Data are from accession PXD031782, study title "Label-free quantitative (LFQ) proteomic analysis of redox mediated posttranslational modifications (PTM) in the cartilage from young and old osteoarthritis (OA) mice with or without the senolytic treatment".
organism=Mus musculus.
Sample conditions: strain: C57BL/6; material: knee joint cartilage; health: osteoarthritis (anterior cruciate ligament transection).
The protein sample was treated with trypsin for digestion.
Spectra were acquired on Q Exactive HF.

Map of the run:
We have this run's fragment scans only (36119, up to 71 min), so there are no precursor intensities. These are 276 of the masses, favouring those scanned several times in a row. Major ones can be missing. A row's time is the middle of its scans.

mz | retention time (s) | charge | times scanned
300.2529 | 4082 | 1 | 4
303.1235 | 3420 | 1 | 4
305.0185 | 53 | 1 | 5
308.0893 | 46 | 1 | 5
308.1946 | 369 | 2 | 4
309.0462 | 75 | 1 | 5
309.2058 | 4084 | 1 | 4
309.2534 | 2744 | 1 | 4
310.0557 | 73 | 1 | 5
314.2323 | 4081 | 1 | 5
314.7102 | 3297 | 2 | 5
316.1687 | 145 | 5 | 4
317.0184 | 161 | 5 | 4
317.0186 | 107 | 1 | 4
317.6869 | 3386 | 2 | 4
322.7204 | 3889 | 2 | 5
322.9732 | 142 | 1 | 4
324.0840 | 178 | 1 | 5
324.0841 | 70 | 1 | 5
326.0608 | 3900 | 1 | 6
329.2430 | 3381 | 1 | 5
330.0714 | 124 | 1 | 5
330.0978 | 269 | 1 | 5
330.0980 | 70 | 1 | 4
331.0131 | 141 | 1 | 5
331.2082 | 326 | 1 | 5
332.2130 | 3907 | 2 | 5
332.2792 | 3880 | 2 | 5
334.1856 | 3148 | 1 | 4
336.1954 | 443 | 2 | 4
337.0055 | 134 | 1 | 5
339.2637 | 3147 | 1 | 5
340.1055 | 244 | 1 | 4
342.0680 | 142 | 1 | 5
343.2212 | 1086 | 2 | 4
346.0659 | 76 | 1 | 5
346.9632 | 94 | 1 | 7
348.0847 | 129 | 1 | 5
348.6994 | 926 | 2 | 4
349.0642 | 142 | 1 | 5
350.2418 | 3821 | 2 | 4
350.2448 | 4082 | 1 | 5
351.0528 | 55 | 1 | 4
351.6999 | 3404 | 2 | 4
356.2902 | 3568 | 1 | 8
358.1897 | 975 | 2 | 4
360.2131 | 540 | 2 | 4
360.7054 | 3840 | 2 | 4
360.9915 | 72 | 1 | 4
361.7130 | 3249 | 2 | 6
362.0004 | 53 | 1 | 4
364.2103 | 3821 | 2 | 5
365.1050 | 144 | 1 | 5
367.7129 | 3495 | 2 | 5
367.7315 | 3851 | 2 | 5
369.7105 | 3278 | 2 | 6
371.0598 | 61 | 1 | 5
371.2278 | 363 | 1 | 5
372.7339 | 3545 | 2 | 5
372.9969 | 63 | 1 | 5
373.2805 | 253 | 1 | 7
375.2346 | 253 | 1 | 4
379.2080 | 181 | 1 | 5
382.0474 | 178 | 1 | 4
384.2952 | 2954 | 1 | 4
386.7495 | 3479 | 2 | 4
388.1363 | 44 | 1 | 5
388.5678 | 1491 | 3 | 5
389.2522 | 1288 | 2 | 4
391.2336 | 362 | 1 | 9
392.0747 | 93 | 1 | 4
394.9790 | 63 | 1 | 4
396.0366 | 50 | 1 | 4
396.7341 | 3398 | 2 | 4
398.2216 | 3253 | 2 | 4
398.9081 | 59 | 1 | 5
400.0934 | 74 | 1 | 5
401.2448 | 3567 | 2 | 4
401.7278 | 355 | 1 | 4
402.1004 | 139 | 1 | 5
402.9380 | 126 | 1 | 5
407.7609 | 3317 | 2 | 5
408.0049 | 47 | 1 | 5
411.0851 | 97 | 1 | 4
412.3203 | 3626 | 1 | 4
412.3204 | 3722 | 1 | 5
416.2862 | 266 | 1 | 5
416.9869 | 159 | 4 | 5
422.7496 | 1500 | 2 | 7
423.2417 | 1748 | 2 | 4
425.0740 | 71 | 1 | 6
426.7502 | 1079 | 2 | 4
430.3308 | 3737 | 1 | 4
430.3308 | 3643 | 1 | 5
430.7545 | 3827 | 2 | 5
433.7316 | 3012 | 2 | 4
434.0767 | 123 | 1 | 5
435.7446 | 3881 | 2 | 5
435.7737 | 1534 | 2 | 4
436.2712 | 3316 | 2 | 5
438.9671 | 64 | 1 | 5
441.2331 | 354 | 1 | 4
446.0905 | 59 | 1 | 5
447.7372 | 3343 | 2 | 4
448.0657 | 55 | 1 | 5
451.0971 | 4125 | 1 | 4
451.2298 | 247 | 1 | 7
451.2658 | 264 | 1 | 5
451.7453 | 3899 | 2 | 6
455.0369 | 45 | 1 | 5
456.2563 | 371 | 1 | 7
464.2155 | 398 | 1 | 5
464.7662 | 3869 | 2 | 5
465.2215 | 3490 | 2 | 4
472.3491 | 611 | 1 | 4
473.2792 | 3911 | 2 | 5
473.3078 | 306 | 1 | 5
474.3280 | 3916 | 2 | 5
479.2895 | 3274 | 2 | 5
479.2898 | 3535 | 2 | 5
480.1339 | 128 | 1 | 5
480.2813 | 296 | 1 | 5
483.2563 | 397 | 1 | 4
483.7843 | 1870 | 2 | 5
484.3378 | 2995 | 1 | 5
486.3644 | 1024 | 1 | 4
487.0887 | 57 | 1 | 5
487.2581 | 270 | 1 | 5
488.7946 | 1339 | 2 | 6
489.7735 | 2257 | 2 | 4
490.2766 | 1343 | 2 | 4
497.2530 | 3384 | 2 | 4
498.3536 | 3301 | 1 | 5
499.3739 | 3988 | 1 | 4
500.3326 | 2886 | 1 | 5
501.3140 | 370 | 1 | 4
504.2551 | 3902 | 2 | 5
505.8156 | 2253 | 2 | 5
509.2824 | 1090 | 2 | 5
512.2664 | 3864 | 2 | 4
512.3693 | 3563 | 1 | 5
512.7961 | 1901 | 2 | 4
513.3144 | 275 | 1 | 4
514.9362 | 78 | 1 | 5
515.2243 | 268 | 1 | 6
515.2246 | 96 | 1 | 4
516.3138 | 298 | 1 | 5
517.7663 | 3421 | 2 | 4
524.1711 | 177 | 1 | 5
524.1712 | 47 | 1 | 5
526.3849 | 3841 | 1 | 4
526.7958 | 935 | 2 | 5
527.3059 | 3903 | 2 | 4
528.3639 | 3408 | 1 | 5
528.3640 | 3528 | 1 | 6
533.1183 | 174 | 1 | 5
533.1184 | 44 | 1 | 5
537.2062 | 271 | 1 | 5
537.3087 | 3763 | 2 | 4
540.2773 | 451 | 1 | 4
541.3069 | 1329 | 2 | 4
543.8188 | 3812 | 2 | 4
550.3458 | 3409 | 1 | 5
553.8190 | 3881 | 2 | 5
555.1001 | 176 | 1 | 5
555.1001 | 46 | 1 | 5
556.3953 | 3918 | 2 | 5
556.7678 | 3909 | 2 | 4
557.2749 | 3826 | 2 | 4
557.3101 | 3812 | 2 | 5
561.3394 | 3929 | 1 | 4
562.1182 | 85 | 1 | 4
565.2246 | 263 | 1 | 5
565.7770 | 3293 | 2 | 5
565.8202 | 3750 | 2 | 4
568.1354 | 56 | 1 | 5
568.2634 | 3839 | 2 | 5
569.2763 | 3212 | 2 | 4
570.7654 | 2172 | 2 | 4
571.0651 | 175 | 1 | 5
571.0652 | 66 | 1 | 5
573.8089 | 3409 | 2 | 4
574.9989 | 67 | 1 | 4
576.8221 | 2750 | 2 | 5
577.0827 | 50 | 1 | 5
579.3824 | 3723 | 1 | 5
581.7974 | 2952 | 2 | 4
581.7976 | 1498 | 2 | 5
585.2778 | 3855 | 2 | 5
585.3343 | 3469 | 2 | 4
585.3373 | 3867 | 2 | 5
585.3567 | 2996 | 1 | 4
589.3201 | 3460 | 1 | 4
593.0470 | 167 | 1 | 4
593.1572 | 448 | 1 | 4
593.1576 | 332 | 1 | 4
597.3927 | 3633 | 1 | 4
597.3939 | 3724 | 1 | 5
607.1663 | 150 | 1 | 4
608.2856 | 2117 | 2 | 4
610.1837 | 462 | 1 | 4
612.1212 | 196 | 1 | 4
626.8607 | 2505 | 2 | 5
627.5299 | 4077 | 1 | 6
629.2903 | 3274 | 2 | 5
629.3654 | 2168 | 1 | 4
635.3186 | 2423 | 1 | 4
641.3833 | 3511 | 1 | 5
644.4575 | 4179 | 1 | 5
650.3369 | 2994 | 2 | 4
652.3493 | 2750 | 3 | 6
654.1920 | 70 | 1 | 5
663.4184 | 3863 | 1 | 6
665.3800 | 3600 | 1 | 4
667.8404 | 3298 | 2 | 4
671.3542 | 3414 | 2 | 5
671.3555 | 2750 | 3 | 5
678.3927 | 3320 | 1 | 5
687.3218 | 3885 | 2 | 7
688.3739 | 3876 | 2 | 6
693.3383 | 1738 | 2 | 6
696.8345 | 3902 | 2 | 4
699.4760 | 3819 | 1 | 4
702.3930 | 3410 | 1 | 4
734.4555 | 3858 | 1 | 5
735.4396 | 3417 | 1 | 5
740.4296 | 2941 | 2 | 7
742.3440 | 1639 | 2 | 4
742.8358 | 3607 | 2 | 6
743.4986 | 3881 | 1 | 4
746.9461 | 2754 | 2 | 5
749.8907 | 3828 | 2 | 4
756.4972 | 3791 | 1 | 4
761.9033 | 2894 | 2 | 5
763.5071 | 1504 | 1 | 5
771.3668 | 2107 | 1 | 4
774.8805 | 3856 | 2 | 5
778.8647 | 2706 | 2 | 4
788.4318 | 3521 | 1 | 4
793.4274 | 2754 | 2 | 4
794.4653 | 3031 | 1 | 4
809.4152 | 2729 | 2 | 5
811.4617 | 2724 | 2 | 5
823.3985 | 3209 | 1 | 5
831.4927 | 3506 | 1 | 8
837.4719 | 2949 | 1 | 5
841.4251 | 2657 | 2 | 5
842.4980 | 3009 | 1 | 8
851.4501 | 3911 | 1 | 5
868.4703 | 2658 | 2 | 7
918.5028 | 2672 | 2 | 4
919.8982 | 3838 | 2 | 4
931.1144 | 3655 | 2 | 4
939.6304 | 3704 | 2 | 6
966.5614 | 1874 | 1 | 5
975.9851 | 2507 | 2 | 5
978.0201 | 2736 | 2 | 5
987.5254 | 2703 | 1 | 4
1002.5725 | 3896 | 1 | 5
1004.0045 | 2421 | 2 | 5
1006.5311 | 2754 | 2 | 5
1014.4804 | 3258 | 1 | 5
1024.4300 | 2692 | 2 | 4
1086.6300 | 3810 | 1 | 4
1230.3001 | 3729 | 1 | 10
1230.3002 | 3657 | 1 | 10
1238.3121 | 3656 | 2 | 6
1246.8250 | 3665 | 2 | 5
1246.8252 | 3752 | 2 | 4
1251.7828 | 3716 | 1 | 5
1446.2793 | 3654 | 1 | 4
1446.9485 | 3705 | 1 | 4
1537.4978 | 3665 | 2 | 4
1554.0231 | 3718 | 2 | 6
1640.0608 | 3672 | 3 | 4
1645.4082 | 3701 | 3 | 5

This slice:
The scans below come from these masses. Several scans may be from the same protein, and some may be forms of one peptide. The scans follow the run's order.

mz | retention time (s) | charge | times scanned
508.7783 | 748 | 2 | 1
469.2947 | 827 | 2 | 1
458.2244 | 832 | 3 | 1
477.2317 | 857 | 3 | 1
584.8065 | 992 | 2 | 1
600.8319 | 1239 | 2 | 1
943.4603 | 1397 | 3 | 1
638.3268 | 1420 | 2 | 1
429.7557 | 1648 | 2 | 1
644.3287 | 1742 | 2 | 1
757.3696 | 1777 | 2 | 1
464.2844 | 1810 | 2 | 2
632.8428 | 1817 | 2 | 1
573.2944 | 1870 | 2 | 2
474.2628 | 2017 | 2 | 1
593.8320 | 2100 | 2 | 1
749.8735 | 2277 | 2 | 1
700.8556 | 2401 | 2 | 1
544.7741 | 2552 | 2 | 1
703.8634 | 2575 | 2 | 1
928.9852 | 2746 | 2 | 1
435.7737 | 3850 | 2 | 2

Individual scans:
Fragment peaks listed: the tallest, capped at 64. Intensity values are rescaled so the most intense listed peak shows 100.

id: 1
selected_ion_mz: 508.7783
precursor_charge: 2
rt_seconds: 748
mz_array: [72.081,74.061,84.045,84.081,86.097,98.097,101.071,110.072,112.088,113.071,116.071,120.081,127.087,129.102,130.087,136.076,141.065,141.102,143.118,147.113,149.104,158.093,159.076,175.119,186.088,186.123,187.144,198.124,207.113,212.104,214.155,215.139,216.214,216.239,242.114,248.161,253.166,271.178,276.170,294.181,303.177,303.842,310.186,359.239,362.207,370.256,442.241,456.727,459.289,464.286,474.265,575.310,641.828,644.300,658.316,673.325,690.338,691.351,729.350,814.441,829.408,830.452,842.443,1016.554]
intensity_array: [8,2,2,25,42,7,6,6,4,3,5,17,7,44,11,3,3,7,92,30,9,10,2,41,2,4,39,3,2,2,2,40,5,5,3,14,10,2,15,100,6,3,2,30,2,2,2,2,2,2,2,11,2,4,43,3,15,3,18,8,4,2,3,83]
First choice: [Carbamidomethyl]-IRDTDALR, about even, 55%
Source protein: Chondroadherin (Chad, O55226), if the peptide is right
Ion assignments: a1 = 143.118 | b5 = 658.316 | imm(L/I) = 86.097 | y1 = 175.119 | y3 = 359.239 | b6 = 729.350 | y6 = 690.338 | y5 = 575.310 | y1-NH3 = 158.093 | a7 = 814.441 | imm(R-NH3) = 112.088 | y7-NH3 = 829.408 | b7 = 842.443 | b3 = 442.241 | imm(T) = 74.061 | b2-NH3 = 310.186 | y4 = 474.265 | y2-NH3 = 271.178

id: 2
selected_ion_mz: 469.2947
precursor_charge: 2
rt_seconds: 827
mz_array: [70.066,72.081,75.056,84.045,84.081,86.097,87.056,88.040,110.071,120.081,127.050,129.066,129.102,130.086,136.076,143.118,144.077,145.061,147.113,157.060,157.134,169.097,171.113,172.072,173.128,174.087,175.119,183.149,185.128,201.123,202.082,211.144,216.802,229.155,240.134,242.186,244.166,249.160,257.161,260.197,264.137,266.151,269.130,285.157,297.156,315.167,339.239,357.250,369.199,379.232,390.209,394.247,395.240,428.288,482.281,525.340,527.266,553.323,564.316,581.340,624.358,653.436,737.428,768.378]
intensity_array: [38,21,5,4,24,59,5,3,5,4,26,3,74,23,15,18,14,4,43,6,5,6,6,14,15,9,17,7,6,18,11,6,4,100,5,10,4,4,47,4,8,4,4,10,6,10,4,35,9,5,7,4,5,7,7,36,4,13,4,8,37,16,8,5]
First choice: [Carbamidomethyl]-NLKPAPIK, highly likely, 90%
Source protein: Pregnancy zone protein (Pzp, Q61838)
Ion assignments: y1-H2O = 129.102 | imm(L/I) = 86.097 | a2 = 257.161 | y1 = 147.113 | imm(P) = 70.066 | y5 = 525.340 | y3 = 357.250 | imm(K-NH3) = 84.081 | y1-NH3 = 130.086 | y6 = 653.436 | a1 = 144.077 | b1 = 172.072 | b2 = 285.157 | y2-H2O = 242.186 | b5 = 581.340 | y4 = 428.288 | int PAPI = 379.232 | imm(N) = 87.056 | b3-H2O = 395.240 | int PAP = 266.151 | y2 = 260.197 | b5-NH3 = 564.316 | y3-H2O = 339.239 | int KPAP = 394.247

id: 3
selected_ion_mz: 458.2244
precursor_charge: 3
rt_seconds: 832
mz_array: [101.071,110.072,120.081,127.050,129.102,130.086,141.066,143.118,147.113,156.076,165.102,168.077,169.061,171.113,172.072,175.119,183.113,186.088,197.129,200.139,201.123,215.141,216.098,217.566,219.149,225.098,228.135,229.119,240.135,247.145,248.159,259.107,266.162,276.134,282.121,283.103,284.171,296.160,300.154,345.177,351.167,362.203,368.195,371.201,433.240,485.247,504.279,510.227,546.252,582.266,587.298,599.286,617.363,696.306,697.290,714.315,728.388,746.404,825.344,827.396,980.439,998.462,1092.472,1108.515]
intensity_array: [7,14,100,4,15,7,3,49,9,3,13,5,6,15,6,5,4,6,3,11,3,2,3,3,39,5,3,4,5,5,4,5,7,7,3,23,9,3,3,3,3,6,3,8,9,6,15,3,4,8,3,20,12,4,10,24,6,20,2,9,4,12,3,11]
First choice: VFQGNLDNNSHK, almost certain, 99%
Source protein: Lactadherin (Mfge8, P21956)
Ion assignments: imm(F) = 120.081 | a2 = 219.149 | y6 = 714.315 | y5 = 599.286 | y1-H2O = 129.102 | imm(H) = 110.072 | y9 = 998.462 | y10-H2O = 1108.515 | int NL-CO = 200.139 | y6-NH3 = 697.290 | y2 = 284.171 | y1 = 147.113 | y7 = 827.396 | y5-NH3 = 582.266 | y3 = 371.201 | y2-H2O = 266.162 | y1-NH3 = 130.086 | int FQ = 276.134 | imm(Q) = 101.071 | int GN = 172.072 | y4 = 485.247 | int QG = 186.088 | b2 = 247.145 | int SH = 225.098 | y6-H2O = 696.306 | y9-H2O = 980.439 | int LD = 229.119 | int NL = 228.135 | y5^2+ = 300.154 | int LD-CO = 201.123

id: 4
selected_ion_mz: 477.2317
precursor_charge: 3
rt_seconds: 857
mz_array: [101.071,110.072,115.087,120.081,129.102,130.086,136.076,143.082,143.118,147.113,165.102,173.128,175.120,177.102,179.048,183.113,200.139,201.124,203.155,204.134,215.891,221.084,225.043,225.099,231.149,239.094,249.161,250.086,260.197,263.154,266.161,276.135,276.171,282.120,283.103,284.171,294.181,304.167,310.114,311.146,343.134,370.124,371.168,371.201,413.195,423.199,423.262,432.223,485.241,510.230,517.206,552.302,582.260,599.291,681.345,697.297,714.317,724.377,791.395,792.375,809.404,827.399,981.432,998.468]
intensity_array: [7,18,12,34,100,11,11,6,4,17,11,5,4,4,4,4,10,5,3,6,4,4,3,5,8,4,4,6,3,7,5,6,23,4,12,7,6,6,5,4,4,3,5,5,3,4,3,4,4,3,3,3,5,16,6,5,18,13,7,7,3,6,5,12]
Against scan 3, this peptide measures about 57.02 Da heavier. Shared peaks include scan 3's y1, y2, y3, y4, y5, y6, y7 and y9. Moved by the same mass: scan 3's b2 to 304.167.
First choice: [Carbamidomethyl]-VFQGNLDNNSHK, more likely than not, 70%
Source protein: Lactadherin (Mfge8, P21956), if the peptide is right
Ion assignments: a1 = 129.102 | imm(F) = 120.081 | a2 = 276.171 | imm(H) = 110.072 | y6 = 714.317 | y1 = 147.113 | y5 = 599.291 | y9 = 998.468 | y1-NH3 = 130.086 | imm(Q) = 101.071 | y2 = 284.171 | b2 = 304.167 | int FQ = 276.135 | y7 = 827.399 | y2-H2O = 266.161 | y5-NH3 = 582.260 | y6-NH3 = 697.297 | int SH = 225.099 | y9-NH3 = 981.432 | y3 = 371.201 | y4 = 485.241 | b3 = 432.223 | y3-H2O^2+ = 177.102

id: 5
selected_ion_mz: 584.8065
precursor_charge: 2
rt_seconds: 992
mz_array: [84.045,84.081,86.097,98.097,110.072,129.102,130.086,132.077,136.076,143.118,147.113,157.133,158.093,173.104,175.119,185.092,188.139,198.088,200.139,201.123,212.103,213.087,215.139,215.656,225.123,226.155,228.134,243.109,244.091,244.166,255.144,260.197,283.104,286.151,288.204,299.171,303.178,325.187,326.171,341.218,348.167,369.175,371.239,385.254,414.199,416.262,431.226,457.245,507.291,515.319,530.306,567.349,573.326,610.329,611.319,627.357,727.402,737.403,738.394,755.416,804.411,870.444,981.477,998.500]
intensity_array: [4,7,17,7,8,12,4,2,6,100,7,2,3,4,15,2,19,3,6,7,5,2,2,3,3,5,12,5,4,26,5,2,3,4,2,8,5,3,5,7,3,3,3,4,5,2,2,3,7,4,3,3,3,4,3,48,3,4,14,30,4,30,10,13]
First choice: [Carbamidomethyl]-LQDQPNIQR, highly likely, 90%
Source protein: Pregnancy zone protein (Pzp, Q61838)
Ion assignments: a1 = 143.118 | y5 = 627.357 | y7 = 870.444 | y6 = 755.416 | imm(L/I) = 86.097 | y1 = 175.119 | y6-NH3 = 738.394 | y8 = 998.500 | int NI = 228.134 | y8-NH3 = 981.477 | b2 = 299.171 | int NI-CO = 200.139 | y2 = 303.178 | int PN = 212.103 | b3 = 414.199 | y5-NH3 = 610.329 | int QD = 244.091 | y2-NH3 = 286.151 | imm(Q-NH3) = 84.045 | int PNI = 325.187 | y1-NH3 = 158.093 | y4 = 530.306 | y3 = 416.262

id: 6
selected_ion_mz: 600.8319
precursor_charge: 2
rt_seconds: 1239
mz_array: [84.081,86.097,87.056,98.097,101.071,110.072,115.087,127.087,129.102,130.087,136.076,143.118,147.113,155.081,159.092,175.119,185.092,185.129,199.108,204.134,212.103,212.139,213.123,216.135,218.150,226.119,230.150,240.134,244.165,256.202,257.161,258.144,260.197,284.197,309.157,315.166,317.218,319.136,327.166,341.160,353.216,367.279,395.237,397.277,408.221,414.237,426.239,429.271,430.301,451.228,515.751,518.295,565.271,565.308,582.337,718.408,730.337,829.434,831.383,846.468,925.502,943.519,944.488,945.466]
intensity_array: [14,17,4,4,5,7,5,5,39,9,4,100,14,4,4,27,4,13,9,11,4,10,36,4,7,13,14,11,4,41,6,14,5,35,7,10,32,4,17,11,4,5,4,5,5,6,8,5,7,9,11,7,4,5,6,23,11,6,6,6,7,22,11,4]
First choice: [Carbamidomethyl]-LSPQTVNSVAK, more likely than not, 65%
Source protein: Sorcin (Sri, Q6P069), if the peptide is right
Ion assignments: a1 = 143.118 | y1-H2O = 129.102 | y3 = 317.218 | y7 = 718.408 | y9 = 943.519 | imm(L/I) = 86.097 | int PQT = 327.166 | imm(K-NH3) = 84.081 | b2 = 258.144 | y1 = 147.113 | a2 = 230.150 | b2-H2O = 240.134 | int TVN = 315.166 | y1-NH3 = 130.087 | y9-H2O = 925.502 | y2 = 218.150 | int PQT-H2O = 309.157 | y5 = 518.295 | y8-NH3 = 829.434 | y8 = 846.468 | imm(Q) = 101.071 | imm(N) = 87.056

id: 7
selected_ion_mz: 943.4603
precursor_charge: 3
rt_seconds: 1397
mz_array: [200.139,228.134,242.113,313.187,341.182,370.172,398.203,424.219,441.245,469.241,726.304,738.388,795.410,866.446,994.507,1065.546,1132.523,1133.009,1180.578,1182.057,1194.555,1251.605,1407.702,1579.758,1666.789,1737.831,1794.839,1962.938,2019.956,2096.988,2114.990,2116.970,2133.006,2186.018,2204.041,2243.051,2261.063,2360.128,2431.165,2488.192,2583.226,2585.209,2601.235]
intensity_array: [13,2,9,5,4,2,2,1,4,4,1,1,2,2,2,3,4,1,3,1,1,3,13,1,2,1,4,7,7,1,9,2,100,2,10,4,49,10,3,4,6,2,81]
First choice: QSHGKSLEWIGYIYPNSGATSYNQK, less likely, 25%; alternatively IEEYISKQANVSEVM[Oxidation]GPVEAAPEYR picked at isotope +3, less likely, 10%
The evidence is split between these peptides.
Ion assignments for the leading candidate: y19 = 2204.041 | y19-H2O = 2186.018 | b7 = 738.388

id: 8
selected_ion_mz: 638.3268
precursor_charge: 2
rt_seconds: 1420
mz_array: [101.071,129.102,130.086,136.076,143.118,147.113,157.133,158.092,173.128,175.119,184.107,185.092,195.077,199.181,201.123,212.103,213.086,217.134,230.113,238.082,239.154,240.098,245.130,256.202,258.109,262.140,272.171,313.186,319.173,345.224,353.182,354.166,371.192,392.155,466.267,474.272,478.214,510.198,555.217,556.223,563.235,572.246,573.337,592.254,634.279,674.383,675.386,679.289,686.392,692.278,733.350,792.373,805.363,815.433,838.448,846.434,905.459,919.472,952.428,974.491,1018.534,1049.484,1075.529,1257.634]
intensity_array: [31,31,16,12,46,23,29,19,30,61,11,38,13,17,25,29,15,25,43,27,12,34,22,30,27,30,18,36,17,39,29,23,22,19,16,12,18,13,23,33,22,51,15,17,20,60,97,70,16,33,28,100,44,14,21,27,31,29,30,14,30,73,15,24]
First choice: QELILSNSEDK, almost certain, 99%
Source protein: Coatomer subunit alpha (Copa, Q8CIE6)
Ion assignments: y7 = 792.373 | y6 = 679.289 | a2 = 230.113 | b2-H2O = 240.098 | a1 = 101.071 | y8 = 905.459 | y1-H2O = 129.102 | y2 = 262.140 | y9 = 1018.534 | b3-H2O = 353.182 | b2 = 258.109 | y1 = 147.113 | b3-NH3 = 354.166 | b3 = 371.192 | y4 = 478.214 | y5 = 592.254 | b4-H2O = 466.267 | y1-NH3 = 130.086

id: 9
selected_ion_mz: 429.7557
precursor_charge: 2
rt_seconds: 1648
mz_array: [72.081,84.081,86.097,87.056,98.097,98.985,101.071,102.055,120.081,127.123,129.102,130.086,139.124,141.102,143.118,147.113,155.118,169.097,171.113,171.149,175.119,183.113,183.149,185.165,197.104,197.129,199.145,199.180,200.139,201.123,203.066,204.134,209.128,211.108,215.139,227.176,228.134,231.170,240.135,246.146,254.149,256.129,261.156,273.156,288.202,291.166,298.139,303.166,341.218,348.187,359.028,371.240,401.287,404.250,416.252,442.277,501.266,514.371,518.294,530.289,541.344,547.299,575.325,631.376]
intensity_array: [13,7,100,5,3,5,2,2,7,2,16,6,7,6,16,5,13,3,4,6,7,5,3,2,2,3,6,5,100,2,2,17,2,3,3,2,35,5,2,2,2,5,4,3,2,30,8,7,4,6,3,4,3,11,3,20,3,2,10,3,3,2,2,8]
First choice: [Carbamidomethyl]-LGLTEIR, more likely than not, 80%
Source protein: U4/U6 small nuclear ribonucleoprotein Prp31 (Prpf31, Q8CCF0), if the peptide is right
Ion assignments: a2 = 200.139 | imm(L/I) = 86.097 | b2 = 228.134 | a1 = 143.118 | y4 = 518.294 | y5 = 631.376 | y1 = 175.119 | b3 = 341.218 | b1 = 171.113 | int LT = 215.139 | int LT-H2O = 197.129 | y4-NH3 = 501.266 | imm(E) = 102.055 | y2 = 288.202

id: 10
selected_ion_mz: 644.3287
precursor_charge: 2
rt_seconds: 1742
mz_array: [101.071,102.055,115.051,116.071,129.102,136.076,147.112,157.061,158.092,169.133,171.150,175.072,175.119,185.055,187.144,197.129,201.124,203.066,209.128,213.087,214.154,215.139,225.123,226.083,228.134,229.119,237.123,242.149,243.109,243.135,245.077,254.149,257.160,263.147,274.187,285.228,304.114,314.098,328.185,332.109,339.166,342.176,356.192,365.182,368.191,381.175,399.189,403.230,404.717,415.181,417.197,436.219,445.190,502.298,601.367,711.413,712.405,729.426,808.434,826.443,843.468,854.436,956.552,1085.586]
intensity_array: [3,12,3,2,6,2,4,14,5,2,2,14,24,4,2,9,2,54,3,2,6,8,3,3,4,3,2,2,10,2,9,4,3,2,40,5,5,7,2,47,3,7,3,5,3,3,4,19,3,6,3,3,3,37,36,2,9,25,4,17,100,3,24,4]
First choice: SDEINQVVEVR, almost certain, 99%
Source protein: Pregnancy zone protein (Pzp, Q61838)
Ion assignments: y7 = 843.468 | b2 = 203.066 | b3 = 332.109 | y2 = 274.187 | y4 = 502.298 | y5 = 601.367 | y6 = 729.426 | y1 = 175.119 | y8 = 956.552 | y3 = 403.230 | y7-NH3 = 826.443 | a2 = 175.072 | imm(E) = 102.055 | int NQ = 243.109 | y6-NH3 = 712.405 | int DE = 245.077 | int EI-CO = 215.139 | b3-H2O = 314.098 | int NQV = 342.176 | y1-NH3 = 158.092 | a3 = 304.114 | b2-H2O = 185.055 | y9 = 1085.586 | int IN = 228.134 | int EI-H2O = 225.123 | y2-NH3 = 257.160 | int VE = 229.119 | imm(Q) = 101.071 | b4 = 445.190 | int INQ = 356.192 | a4 = 417.197 | int EI = 243.135 | int VVE = 328.185 | int VE-CO = 201.124 | y6-H2O = 711.413

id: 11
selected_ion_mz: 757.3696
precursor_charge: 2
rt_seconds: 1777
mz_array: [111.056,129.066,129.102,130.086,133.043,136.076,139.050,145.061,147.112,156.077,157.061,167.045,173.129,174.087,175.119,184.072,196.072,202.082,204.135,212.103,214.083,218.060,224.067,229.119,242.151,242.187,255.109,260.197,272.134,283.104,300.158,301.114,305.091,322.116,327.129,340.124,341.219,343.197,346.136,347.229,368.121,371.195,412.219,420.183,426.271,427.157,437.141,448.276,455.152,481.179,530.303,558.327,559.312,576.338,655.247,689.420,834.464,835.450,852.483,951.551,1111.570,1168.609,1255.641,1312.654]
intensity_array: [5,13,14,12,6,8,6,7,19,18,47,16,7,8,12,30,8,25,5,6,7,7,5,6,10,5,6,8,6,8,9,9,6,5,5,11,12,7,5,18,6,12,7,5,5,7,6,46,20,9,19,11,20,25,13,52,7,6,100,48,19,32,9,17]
First choice: [Carbamidomethyl]-GSGSGC[Carbamidomethyl]VYLQTSLK, more likely than not, 65%
Source protein: Pregnancy zone protein (Pzp, Q61838), if the peptide is right
Ion assignments: y7 = 852.483 | y6 = 689.420 | y8 = 951.551 | y4 = 448.276 | y10 = 1168.609 | b2-H2O = 184.072 | b2 = 202.082 | y5 = 576.338 | y5-NH3 = 559.312 | y1 = 147.112 | y3 = 347.229 | y12 = 1312.654 | y1-H2O = 129.102 | y1-NH3 = 130.086 | y5-H2O = 558.327 | int LQ = 242.151 | y11 = 1255.641 | imm(Y) = 136.076 | y2 = 260.197 | a2 = 174.087 | int GC[Carbamidomethyl] = 218.060 | int SG = 145.061 | y7-H2O = 834.464 | int LQT = 343.197 | imm(C(cam)) = 133.043 | y7-NH3 = 835.450 | int SGC[Carbamidomethyl] = 305.091 | b4 = 346.136 | y2-H2O = 242.187

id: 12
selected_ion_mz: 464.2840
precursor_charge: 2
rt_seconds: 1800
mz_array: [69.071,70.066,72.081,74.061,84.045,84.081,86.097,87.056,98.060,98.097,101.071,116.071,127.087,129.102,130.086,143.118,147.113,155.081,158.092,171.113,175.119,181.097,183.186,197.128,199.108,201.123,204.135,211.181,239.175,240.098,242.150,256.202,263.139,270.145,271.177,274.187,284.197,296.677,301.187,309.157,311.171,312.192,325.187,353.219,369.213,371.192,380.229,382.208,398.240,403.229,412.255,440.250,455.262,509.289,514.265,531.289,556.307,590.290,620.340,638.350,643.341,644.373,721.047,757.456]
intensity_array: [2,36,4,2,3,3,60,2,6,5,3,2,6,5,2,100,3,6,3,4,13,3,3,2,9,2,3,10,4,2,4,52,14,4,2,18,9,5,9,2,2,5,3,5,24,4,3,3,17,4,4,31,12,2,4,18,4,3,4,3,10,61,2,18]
First choice: [Carbamidomethyl]-LLLQEVR, highly likely, 90%
Source protein: Pregnancy zone protein (Pzp, Q61838)
Ion assignments: a1 = 143.118 | y5 = 644.373 | imm(L/I) = 86.097 | a2 = 256.202 | y2 = 274.187 | y6 = 757.456 | y4 = 531.289 | y1 = 175.119 | b2 = 284.197 | b1 = 171.113 | y3 = 403.229 | int LQ = 242.150 | int LQE = 371.192 | y4-NH3 = 514.265 | imm(V) = 72.081 | imm(Q) = 101.071 | y1-NH3 = 158.092 | imm(E-H2O) = 84.045

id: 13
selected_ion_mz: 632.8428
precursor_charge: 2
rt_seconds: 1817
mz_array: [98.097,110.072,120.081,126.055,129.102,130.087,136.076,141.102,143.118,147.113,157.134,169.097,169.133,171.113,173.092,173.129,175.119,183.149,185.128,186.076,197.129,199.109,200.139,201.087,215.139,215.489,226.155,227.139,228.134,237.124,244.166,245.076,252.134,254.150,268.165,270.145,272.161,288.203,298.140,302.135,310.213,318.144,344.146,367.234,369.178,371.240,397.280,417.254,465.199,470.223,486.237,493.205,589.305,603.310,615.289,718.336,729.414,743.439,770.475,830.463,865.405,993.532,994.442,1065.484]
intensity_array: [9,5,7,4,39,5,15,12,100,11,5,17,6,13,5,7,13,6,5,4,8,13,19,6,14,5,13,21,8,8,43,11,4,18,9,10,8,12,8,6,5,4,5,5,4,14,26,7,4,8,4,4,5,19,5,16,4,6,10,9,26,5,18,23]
First choice: [Carbamidomethyl]-LTYTAEVSVPK, highly likely, 90%
Source protein: Leukotriene A-4 hydrolase (Lta4h, P24527)
Ion assignments: a1 = 143.118 | y2 = 244.166 | y1-H2O = 129.102 | y2-NH3 = 227.139 | b2-H2O = 254.150 | b6-H2O = 718.336 | imm(Y) = 136.076 | b1 = 171.113 | y2-H2O = 226.155 | y1 = 147.113 | y8 = 830.463 | b2 = 272.161 | int TAE = 302.135 | y1-NH3 = 130.087 | y9 = 993.532 | y7 = 729.414 | int YTAE = 465.199

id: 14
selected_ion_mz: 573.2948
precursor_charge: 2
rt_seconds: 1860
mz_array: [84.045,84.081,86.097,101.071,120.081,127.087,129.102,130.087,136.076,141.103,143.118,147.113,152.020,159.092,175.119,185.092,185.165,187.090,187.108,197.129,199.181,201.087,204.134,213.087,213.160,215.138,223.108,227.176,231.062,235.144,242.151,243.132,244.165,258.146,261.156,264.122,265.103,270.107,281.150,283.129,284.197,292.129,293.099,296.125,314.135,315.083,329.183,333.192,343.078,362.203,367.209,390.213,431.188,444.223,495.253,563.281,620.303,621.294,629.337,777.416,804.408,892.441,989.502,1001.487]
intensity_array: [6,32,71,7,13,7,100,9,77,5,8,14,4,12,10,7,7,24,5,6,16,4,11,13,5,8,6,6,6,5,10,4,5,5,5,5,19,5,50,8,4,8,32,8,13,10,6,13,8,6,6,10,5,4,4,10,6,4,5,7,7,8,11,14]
First choice: unassigned

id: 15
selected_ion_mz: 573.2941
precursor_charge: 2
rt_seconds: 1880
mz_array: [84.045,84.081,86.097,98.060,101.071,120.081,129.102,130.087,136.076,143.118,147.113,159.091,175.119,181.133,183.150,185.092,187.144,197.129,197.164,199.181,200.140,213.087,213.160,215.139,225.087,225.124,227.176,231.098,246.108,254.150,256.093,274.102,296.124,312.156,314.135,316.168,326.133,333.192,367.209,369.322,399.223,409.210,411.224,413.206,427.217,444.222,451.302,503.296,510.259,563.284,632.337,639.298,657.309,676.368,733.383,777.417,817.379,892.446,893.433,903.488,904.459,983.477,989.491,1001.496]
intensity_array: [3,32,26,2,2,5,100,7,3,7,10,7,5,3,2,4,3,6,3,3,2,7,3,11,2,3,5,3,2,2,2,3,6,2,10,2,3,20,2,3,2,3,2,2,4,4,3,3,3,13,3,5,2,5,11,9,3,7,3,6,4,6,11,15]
First choice: [Carbamidomethyl]-VPDTITEWK, highly likely, 90%
Source protein: Pregnancy zone protein (Pzp, Q61838) (or a close relative)
Ion assignments: a1 = 129.102 | imm(K-NH3) = 84.081 | imm(L/I) = 86.097 | y2 = 333.192 | y4 = 563.284 | y8 = 989.491 | int TI = 215.139 | int PDT = 314.135 | y1 = 147.113 | y6 = 777.417 | int PD = 213.087 | imm(W) = 159.091 | y1-NH3 = 130.087 | y7 = 892.446 | int PDT-H2O = 296.124 | int TI-H2O = 197.129 | y5 = 676.368 | y3-H2O = 444.222 | int PD-CO = 185.092 | int PDTI = 427.217 | imm(E-H2O) = 84.045 | int TI-CO = 187.144 | int TE = 231.098 | int PDTITE = 657.309 | b2 = 254.150 | y2-NH3 = 316.168

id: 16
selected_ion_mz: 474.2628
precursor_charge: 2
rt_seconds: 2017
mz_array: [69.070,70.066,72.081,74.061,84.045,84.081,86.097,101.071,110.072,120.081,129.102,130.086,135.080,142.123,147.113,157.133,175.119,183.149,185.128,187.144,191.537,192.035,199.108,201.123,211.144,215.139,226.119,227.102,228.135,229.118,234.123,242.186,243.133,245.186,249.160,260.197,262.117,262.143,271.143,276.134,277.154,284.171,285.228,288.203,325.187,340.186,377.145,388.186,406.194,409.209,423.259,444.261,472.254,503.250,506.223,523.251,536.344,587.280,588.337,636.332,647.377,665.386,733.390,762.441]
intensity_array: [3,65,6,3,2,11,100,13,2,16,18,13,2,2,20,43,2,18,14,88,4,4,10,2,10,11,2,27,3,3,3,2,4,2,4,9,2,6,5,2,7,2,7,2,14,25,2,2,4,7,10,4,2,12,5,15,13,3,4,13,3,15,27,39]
First choice: TLPLNFDK, almost certain, 99%
Source protein: Pregnancy zone protein (Pzp, Q61838)
Ion assignments: imm(L/I) = 86.097 | a2 = 187.144 | imm(P) = 70.066 | y6 = 733.390 | y1 = 147.113 | int LP-CO = 183.149 | y1-H2O = 129.102 | imm(F) = 120.081 | y4 = 523.251 | int PLN = 325.187 | y1-NH3 = 130.086 | y5 = 636.332 | imm(K-NH3) = 84.081 | b2 = 215.139 | int LP = 211.144 | y3 = 409.209 | y2 = 262.143 | y4-NH3 = 506.223 | a1 = 74.061 | int PLNFD = 587.280 | int LN = 228.135 | int NF-CO = 234.123 | int NF = 262.117 | int PLNF = 472.254 | int NFD = 377.145

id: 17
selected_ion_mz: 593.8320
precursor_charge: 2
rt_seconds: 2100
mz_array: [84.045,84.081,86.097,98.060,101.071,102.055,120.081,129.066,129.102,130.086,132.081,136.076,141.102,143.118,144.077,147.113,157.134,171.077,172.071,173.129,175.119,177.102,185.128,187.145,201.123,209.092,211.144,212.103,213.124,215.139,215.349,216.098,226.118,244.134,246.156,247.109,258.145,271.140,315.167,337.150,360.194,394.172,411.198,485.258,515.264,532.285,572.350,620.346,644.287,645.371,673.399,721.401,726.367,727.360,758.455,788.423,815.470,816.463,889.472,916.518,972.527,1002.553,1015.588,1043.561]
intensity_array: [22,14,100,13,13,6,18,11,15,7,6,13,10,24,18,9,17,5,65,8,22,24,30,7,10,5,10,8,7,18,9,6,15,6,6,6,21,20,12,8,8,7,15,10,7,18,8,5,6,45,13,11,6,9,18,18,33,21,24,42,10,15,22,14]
First choice: [Carbamyl]-QVTGIITQGAR, highly likely, 90%
Source protein: Lactadherin (Mfge8, P21956)
Ion assignments: imm(L/I) = 86.097 | b1 = 172.071 | y6 = 645.371 | y9 = 916.518 | y8 = 815.470 | y1 = 175.119 | y10 = 1015.588 | imm(Q-NH3) = 84.045 | int VTG = 258.145 | b2 = 271.140 | y5 = 532.285 | a1 = 144.077 | int IT = 215.139 | y7 = 758.455 | b4-H2O = 411.198 | imm(Q) = 101.071 | int GA = 129.066 | int VT = 201.123 | int VT-CO = 173.129 | y5-NH3 = 515.264 | int IT-CO = 187.145 | y2 = 246.156

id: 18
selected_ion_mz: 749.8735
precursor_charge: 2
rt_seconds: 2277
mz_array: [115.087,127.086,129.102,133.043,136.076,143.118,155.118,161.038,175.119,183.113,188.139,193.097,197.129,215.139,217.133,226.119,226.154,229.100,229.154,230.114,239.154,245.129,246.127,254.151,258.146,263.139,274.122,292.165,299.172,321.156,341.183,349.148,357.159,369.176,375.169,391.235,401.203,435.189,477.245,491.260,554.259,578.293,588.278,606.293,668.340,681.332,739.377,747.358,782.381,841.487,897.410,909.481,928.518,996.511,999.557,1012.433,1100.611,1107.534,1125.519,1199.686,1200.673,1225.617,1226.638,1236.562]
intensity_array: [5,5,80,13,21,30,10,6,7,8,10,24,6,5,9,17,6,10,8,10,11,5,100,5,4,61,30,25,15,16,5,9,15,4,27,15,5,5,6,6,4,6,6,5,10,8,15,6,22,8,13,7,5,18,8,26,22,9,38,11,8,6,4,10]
First choice: C[Carbamidomethyl]LTQSGIAGGYKPF, almost certain, 99%
Source protein: Sorcin (Sri, Q6P069)
Ion assignments: a2 = 246.127 | y2 = 263.139 | b2 = 274.122 | b3 = 375.169 | imm(Y) = 136.076 | y10 = 996.511 | y7 = 739.377 | int GIAG = 299.172 | b3-H2O = 357.159 | y3 = 391.235 | a1 = 133.043 | y6 = 668.340 | int AGGY = 349.148 | y9 = 909.481 | y12 = 1225.617 | y2-H2O = 245.129 | int SGI = 258.146

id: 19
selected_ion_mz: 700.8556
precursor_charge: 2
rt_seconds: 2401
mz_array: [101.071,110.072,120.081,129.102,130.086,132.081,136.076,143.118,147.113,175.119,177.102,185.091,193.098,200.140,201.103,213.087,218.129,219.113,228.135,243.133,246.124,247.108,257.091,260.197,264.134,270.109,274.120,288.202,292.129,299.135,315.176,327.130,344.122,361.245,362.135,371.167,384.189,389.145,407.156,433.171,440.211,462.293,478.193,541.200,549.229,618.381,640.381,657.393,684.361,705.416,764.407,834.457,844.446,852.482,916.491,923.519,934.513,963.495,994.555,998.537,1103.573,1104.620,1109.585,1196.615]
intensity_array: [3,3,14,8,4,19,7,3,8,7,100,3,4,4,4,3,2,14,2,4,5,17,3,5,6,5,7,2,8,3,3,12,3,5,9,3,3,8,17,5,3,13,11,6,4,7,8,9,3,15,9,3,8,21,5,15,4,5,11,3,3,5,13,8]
First choice: [Carbamidomethyl]-FSDAAFSGVTTLK, highly likely, 85%
Source protein: Chondroadherin (Chad, O55226)
Ion assignments: a1 = 177.102 | y8 = 852.482 | b3 = 407.156 | y9 = 923.519 | y7 = 705.416 | imm(F) = 120.081 | int AF = 219.113 | y4 = 462.293 | y11 = 1109.585 | b4 = 478.193 | y10 = 994.555 | y12 = 1196.615 | b2 = 292.129 | b3-H2O = 389.145 | y1-H2O = 129.102 | y1 = 147.113 | y6 = 618.381 | b2-H2O = 274.120 | a2 = 264.134 | y3 = 361.245 | y2 = 260.197 | b5 = 549.229 | y1-NH3 = 130.086

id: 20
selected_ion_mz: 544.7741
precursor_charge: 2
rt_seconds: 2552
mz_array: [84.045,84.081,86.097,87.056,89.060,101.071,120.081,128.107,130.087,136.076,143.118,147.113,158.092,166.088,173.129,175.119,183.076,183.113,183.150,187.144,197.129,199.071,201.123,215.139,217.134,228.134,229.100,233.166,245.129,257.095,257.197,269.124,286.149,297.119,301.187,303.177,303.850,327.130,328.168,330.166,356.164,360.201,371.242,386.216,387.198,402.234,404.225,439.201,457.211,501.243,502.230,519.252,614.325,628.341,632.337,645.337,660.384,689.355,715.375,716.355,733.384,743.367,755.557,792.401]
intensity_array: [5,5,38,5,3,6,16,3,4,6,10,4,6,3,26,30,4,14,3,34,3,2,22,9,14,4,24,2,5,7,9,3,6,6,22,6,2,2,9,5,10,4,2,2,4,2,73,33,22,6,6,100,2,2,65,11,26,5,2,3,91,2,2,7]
First choice: C[Pyro-carbamidomethyl]LVTLDTQR, more likely than not, 75%
Source protein: Lactadherin (Mfge8, P21956), if the peptide is right
Ion assignments: y4 = 519.252 | y6 = 733.384 | y3 = 404.225 | y5 = 632.337 | imm(L/I) = 86.097 | int TL-CO = 187.144 | b4-H2O = 439.201 | y1 = 175.119 | int VT-CO = 173.129 | a2 = 229.100 | int VT = 201.123 | b4 = 457.211 | int VT-H2O = 183.113 | b3 = 356.164 | int TL = 215.139 | a3 = 328.168 | b2 = 257.095 | y1-NH3 = 158.092 | imm(Q) = 101.071 | y4-NH3 = 502.230 | y4-H2O = 501.243 | y2-NH3 = 286.149 | y2 = 303.177 | int TLD = 330.166 | imm(Q-NH3) = 84.045 | y3-NH3 = 387.198 | int TL-H2O = 197.129 | y6-NH3 = 716.355 | y5-H2O = 614.325 | y6-H2O = 715.375 | y3-H2O = 386.216

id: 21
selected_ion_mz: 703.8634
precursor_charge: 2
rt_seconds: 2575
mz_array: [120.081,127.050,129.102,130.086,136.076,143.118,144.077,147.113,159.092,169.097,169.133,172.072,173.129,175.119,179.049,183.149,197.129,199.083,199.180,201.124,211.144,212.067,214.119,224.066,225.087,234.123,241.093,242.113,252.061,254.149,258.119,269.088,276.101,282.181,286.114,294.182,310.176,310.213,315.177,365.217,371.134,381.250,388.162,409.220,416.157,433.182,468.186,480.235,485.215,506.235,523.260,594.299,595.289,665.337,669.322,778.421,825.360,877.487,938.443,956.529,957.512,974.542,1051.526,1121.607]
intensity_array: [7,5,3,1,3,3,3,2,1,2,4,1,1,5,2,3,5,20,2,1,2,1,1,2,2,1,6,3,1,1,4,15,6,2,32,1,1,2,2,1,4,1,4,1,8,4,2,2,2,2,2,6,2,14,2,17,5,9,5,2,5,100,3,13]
First choice: [Carbamidomethyl]-NNFPVLAANSFR, highly likely, 85%
Source protein: Chondroadherin (Chad, O55226)
Ion assignments: y9 = 974.542 | b2 = 286.114 | y7 = 778.421 | b2-NH3 = 269.088 | y6 = 665.337 | y10 = 1121.607 | y8 = 877.487 | b3-NH3 = 416.157 | imm(F) = 120.081 | y5 = 594.299 | y1 = 175.119 | int PV = 197.129 | y9-NH3 = 957.512 | b3 = 433.182 | int PV-CO = 169.133 | a2 = 258.119 | a1 = 144.077 | int PVL = 310.213 | y4 = 523.260 | y4-NH3 = 506.235 | y9-H2O = 956.529 | b1 = 172.072 | y3 = 409.220 | int PVLA = 381.250

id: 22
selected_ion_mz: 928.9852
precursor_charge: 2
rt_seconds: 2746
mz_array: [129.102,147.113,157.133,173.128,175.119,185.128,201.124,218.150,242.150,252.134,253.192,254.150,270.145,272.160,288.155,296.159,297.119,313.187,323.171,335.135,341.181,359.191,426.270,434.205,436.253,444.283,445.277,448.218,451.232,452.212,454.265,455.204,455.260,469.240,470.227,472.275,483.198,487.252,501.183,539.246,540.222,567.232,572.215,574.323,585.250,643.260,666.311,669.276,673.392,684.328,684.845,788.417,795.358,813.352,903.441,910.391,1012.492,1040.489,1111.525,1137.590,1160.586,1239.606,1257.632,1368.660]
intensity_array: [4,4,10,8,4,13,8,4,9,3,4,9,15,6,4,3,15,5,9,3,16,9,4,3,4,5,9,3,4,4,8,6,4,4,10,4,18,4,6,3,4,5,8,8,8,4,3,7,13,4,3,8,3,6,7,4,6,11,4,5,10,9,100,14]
First choice: ALSSLQPGSLDDVENLAK, almost certain, 99%
Source protein: Chondroadherin (Chad, O55226)
Ion assignments: y12 = 1257.632 | b4-H2O = 341.181 | int LSS-H2O = 270.145 | y13-NH3 = 1368.660 | y6 = 673.392 | b2 = 185.128 | int PGSLD = 470.227 | a2 = 157.133 | y11 = 1160.586 | y4 = 445.277 | y12-H2O = 1239.606 | b4 = 359.191 | int LQ = 242.150 | b3-H2O = 254.150 | y2-NH3 = 201.124 | y5 = 574.323 | y7 = 788.417 | b5-H2O = 454.265 | int PGSLDD = 585.250 | y8 = 903.441 | b3 = 272.160 | a5 = 444.283 | y1 = 147.113 | b5 = 472.275 | y1-H2O = 129.102 | int LSS = 288.155 | y2 = 218.150 | y13-NH3^2+ = 684.845

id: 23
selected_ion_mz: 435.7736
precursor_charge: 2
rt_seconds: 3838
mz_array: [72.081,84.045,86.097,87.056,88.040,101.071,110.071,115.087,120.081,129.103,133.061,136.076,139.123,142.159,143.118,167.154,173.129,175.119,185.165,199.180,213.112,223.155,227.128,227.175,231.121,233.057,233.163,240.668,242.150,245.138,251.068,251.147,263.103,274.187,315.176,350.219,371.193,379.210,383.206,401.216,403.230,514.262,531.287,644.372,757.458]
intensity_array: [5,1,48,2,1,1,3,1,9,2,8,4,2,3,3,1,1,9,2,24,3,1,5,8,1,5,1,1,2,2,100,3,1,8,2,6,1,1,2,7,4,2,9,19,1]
Compared with scan 12, the neutral mass is about 57.02 Da lighter. Recurring here: scan 12's y1, y2, y3, y4, y5 and y6. Moved by the same mass: scan 12's b2 to 227.175.
First choice: LLLQEVR, almost certain, 99%
Source protein: Pregnancy zone protein (Pzp, Q61838)
Ion assignments: imm(L/I) = 86.097 | a2 = 199.180 | y5 = 644.372 | y4 = 531.287 | y1 = 175.119 | b2 = 227.175 | y2 = 274.187 | imm(V) = 72.081 | y3 = 403.230 | int LQ = 242.150 | y4-NH3 = 514.262 | imm(Q) = 101.071 | int LQE = 371.193 | imm(E-H2O) = 84.045 | y6 = 757.458

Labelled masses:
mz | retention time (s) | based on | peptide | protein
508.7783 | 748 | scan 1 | [Carbamidomethyl]-IRDTDALR (uncertain) | Chad, if the peptide is right
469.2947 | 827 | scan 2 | [Carbamidomethyl]-NLKPAPIK | Pzp
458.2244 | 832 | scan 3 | VFQGNLDNNSHK | Mfge8
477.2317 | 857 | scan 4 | [Carbamidomethyl]-VFQGNLDNNSHK (uncertain) | Mfge8, if the peptide is right
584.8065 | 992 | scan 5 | [Carbamidomethyl]-LQDQPNIQR | Pzp
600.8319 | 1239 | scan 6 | [Carbamidomethyl]-LSPQTVNSVAK (uncertain) | Sri, if the peptide is right
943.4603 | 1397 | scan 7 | QSHGKSLEWIGYIYPNSGATSYNQK (only a guess) | -
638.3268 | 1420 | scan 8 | QELILSNSEDK | Copa
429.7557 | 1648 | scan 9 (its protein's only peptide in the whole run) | [Carbamidomethyl]-LGLTEIR (uncertain) | Prpf31, if the peptide is right (rests on one peptide)
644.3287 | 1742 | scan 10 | SDEINQVVEVR | Pzp
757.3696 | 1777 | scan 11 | [Carbamidomethyl]-GSGSGC[Carbamidomethyl]VYLQTSLK (uncertain) | Pzp, if the peptide is right
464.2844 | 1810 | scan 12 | [Carbamidomethyl]-LLLQEVR | Pzp
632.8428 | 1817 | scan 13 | [Carbamidomethyl]-LTYTAEVSVPK | Lta4h
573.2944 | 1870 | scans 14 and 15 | [Carbamidomethyl]-VPDTITEWK | Pzp (or a close relative)
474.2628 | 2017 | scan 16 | TLPLNFDK | Pzp
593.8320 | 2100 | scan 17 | [Carbamyl]-QVTGIITQGAR | Mfge8
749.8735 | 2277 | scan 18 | C[Carbamidomethyl]LTQSGIAGGYKPF | Sri
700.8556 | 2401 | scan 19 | [Carbamidomethyl]-FSDAAFSGVTTLK | Chad
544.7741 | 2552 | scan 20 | C[Pyro-carbamidomethyl]LVTLDTQR (uncertain) | Mfge8, if the peptide is right
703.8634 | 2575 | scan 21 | [Carbamidomethyl]-NNFPVLAANSFR | Chad
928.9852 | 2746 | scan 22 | ALSSLQPGSLDDVENLAK | Chad
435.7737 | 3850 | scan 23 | LLLQEVR | Pzp

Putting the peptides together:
- Scans 2, 5, 10, 12, 15, 16 and 23: 6 peptides of Pregnancy zone protein (Pzp, Q61838). These scans cover residues 730-740, 770-778, 1316-1322, 1366-1373, 1418-1426 and 1460-1467 of its 1495 residues. 1 of the peptides could also come from a close relative. Scan 11 may belong here too.
- Scans 3 and 17: 2 peptides of Lactadherin (Mfge8, P21956). These scans cover residues 376-386 and 419-430 of its 463 residues. Scans 4 and 20 may belong here too.
- Scans 19, 21 and 22: 3 peptides of Chondroadherin (Chad, O55226). These scans cover residues 60-71, 181-198 and 258-270 of its 358 residues. Scan 1 may belong here too.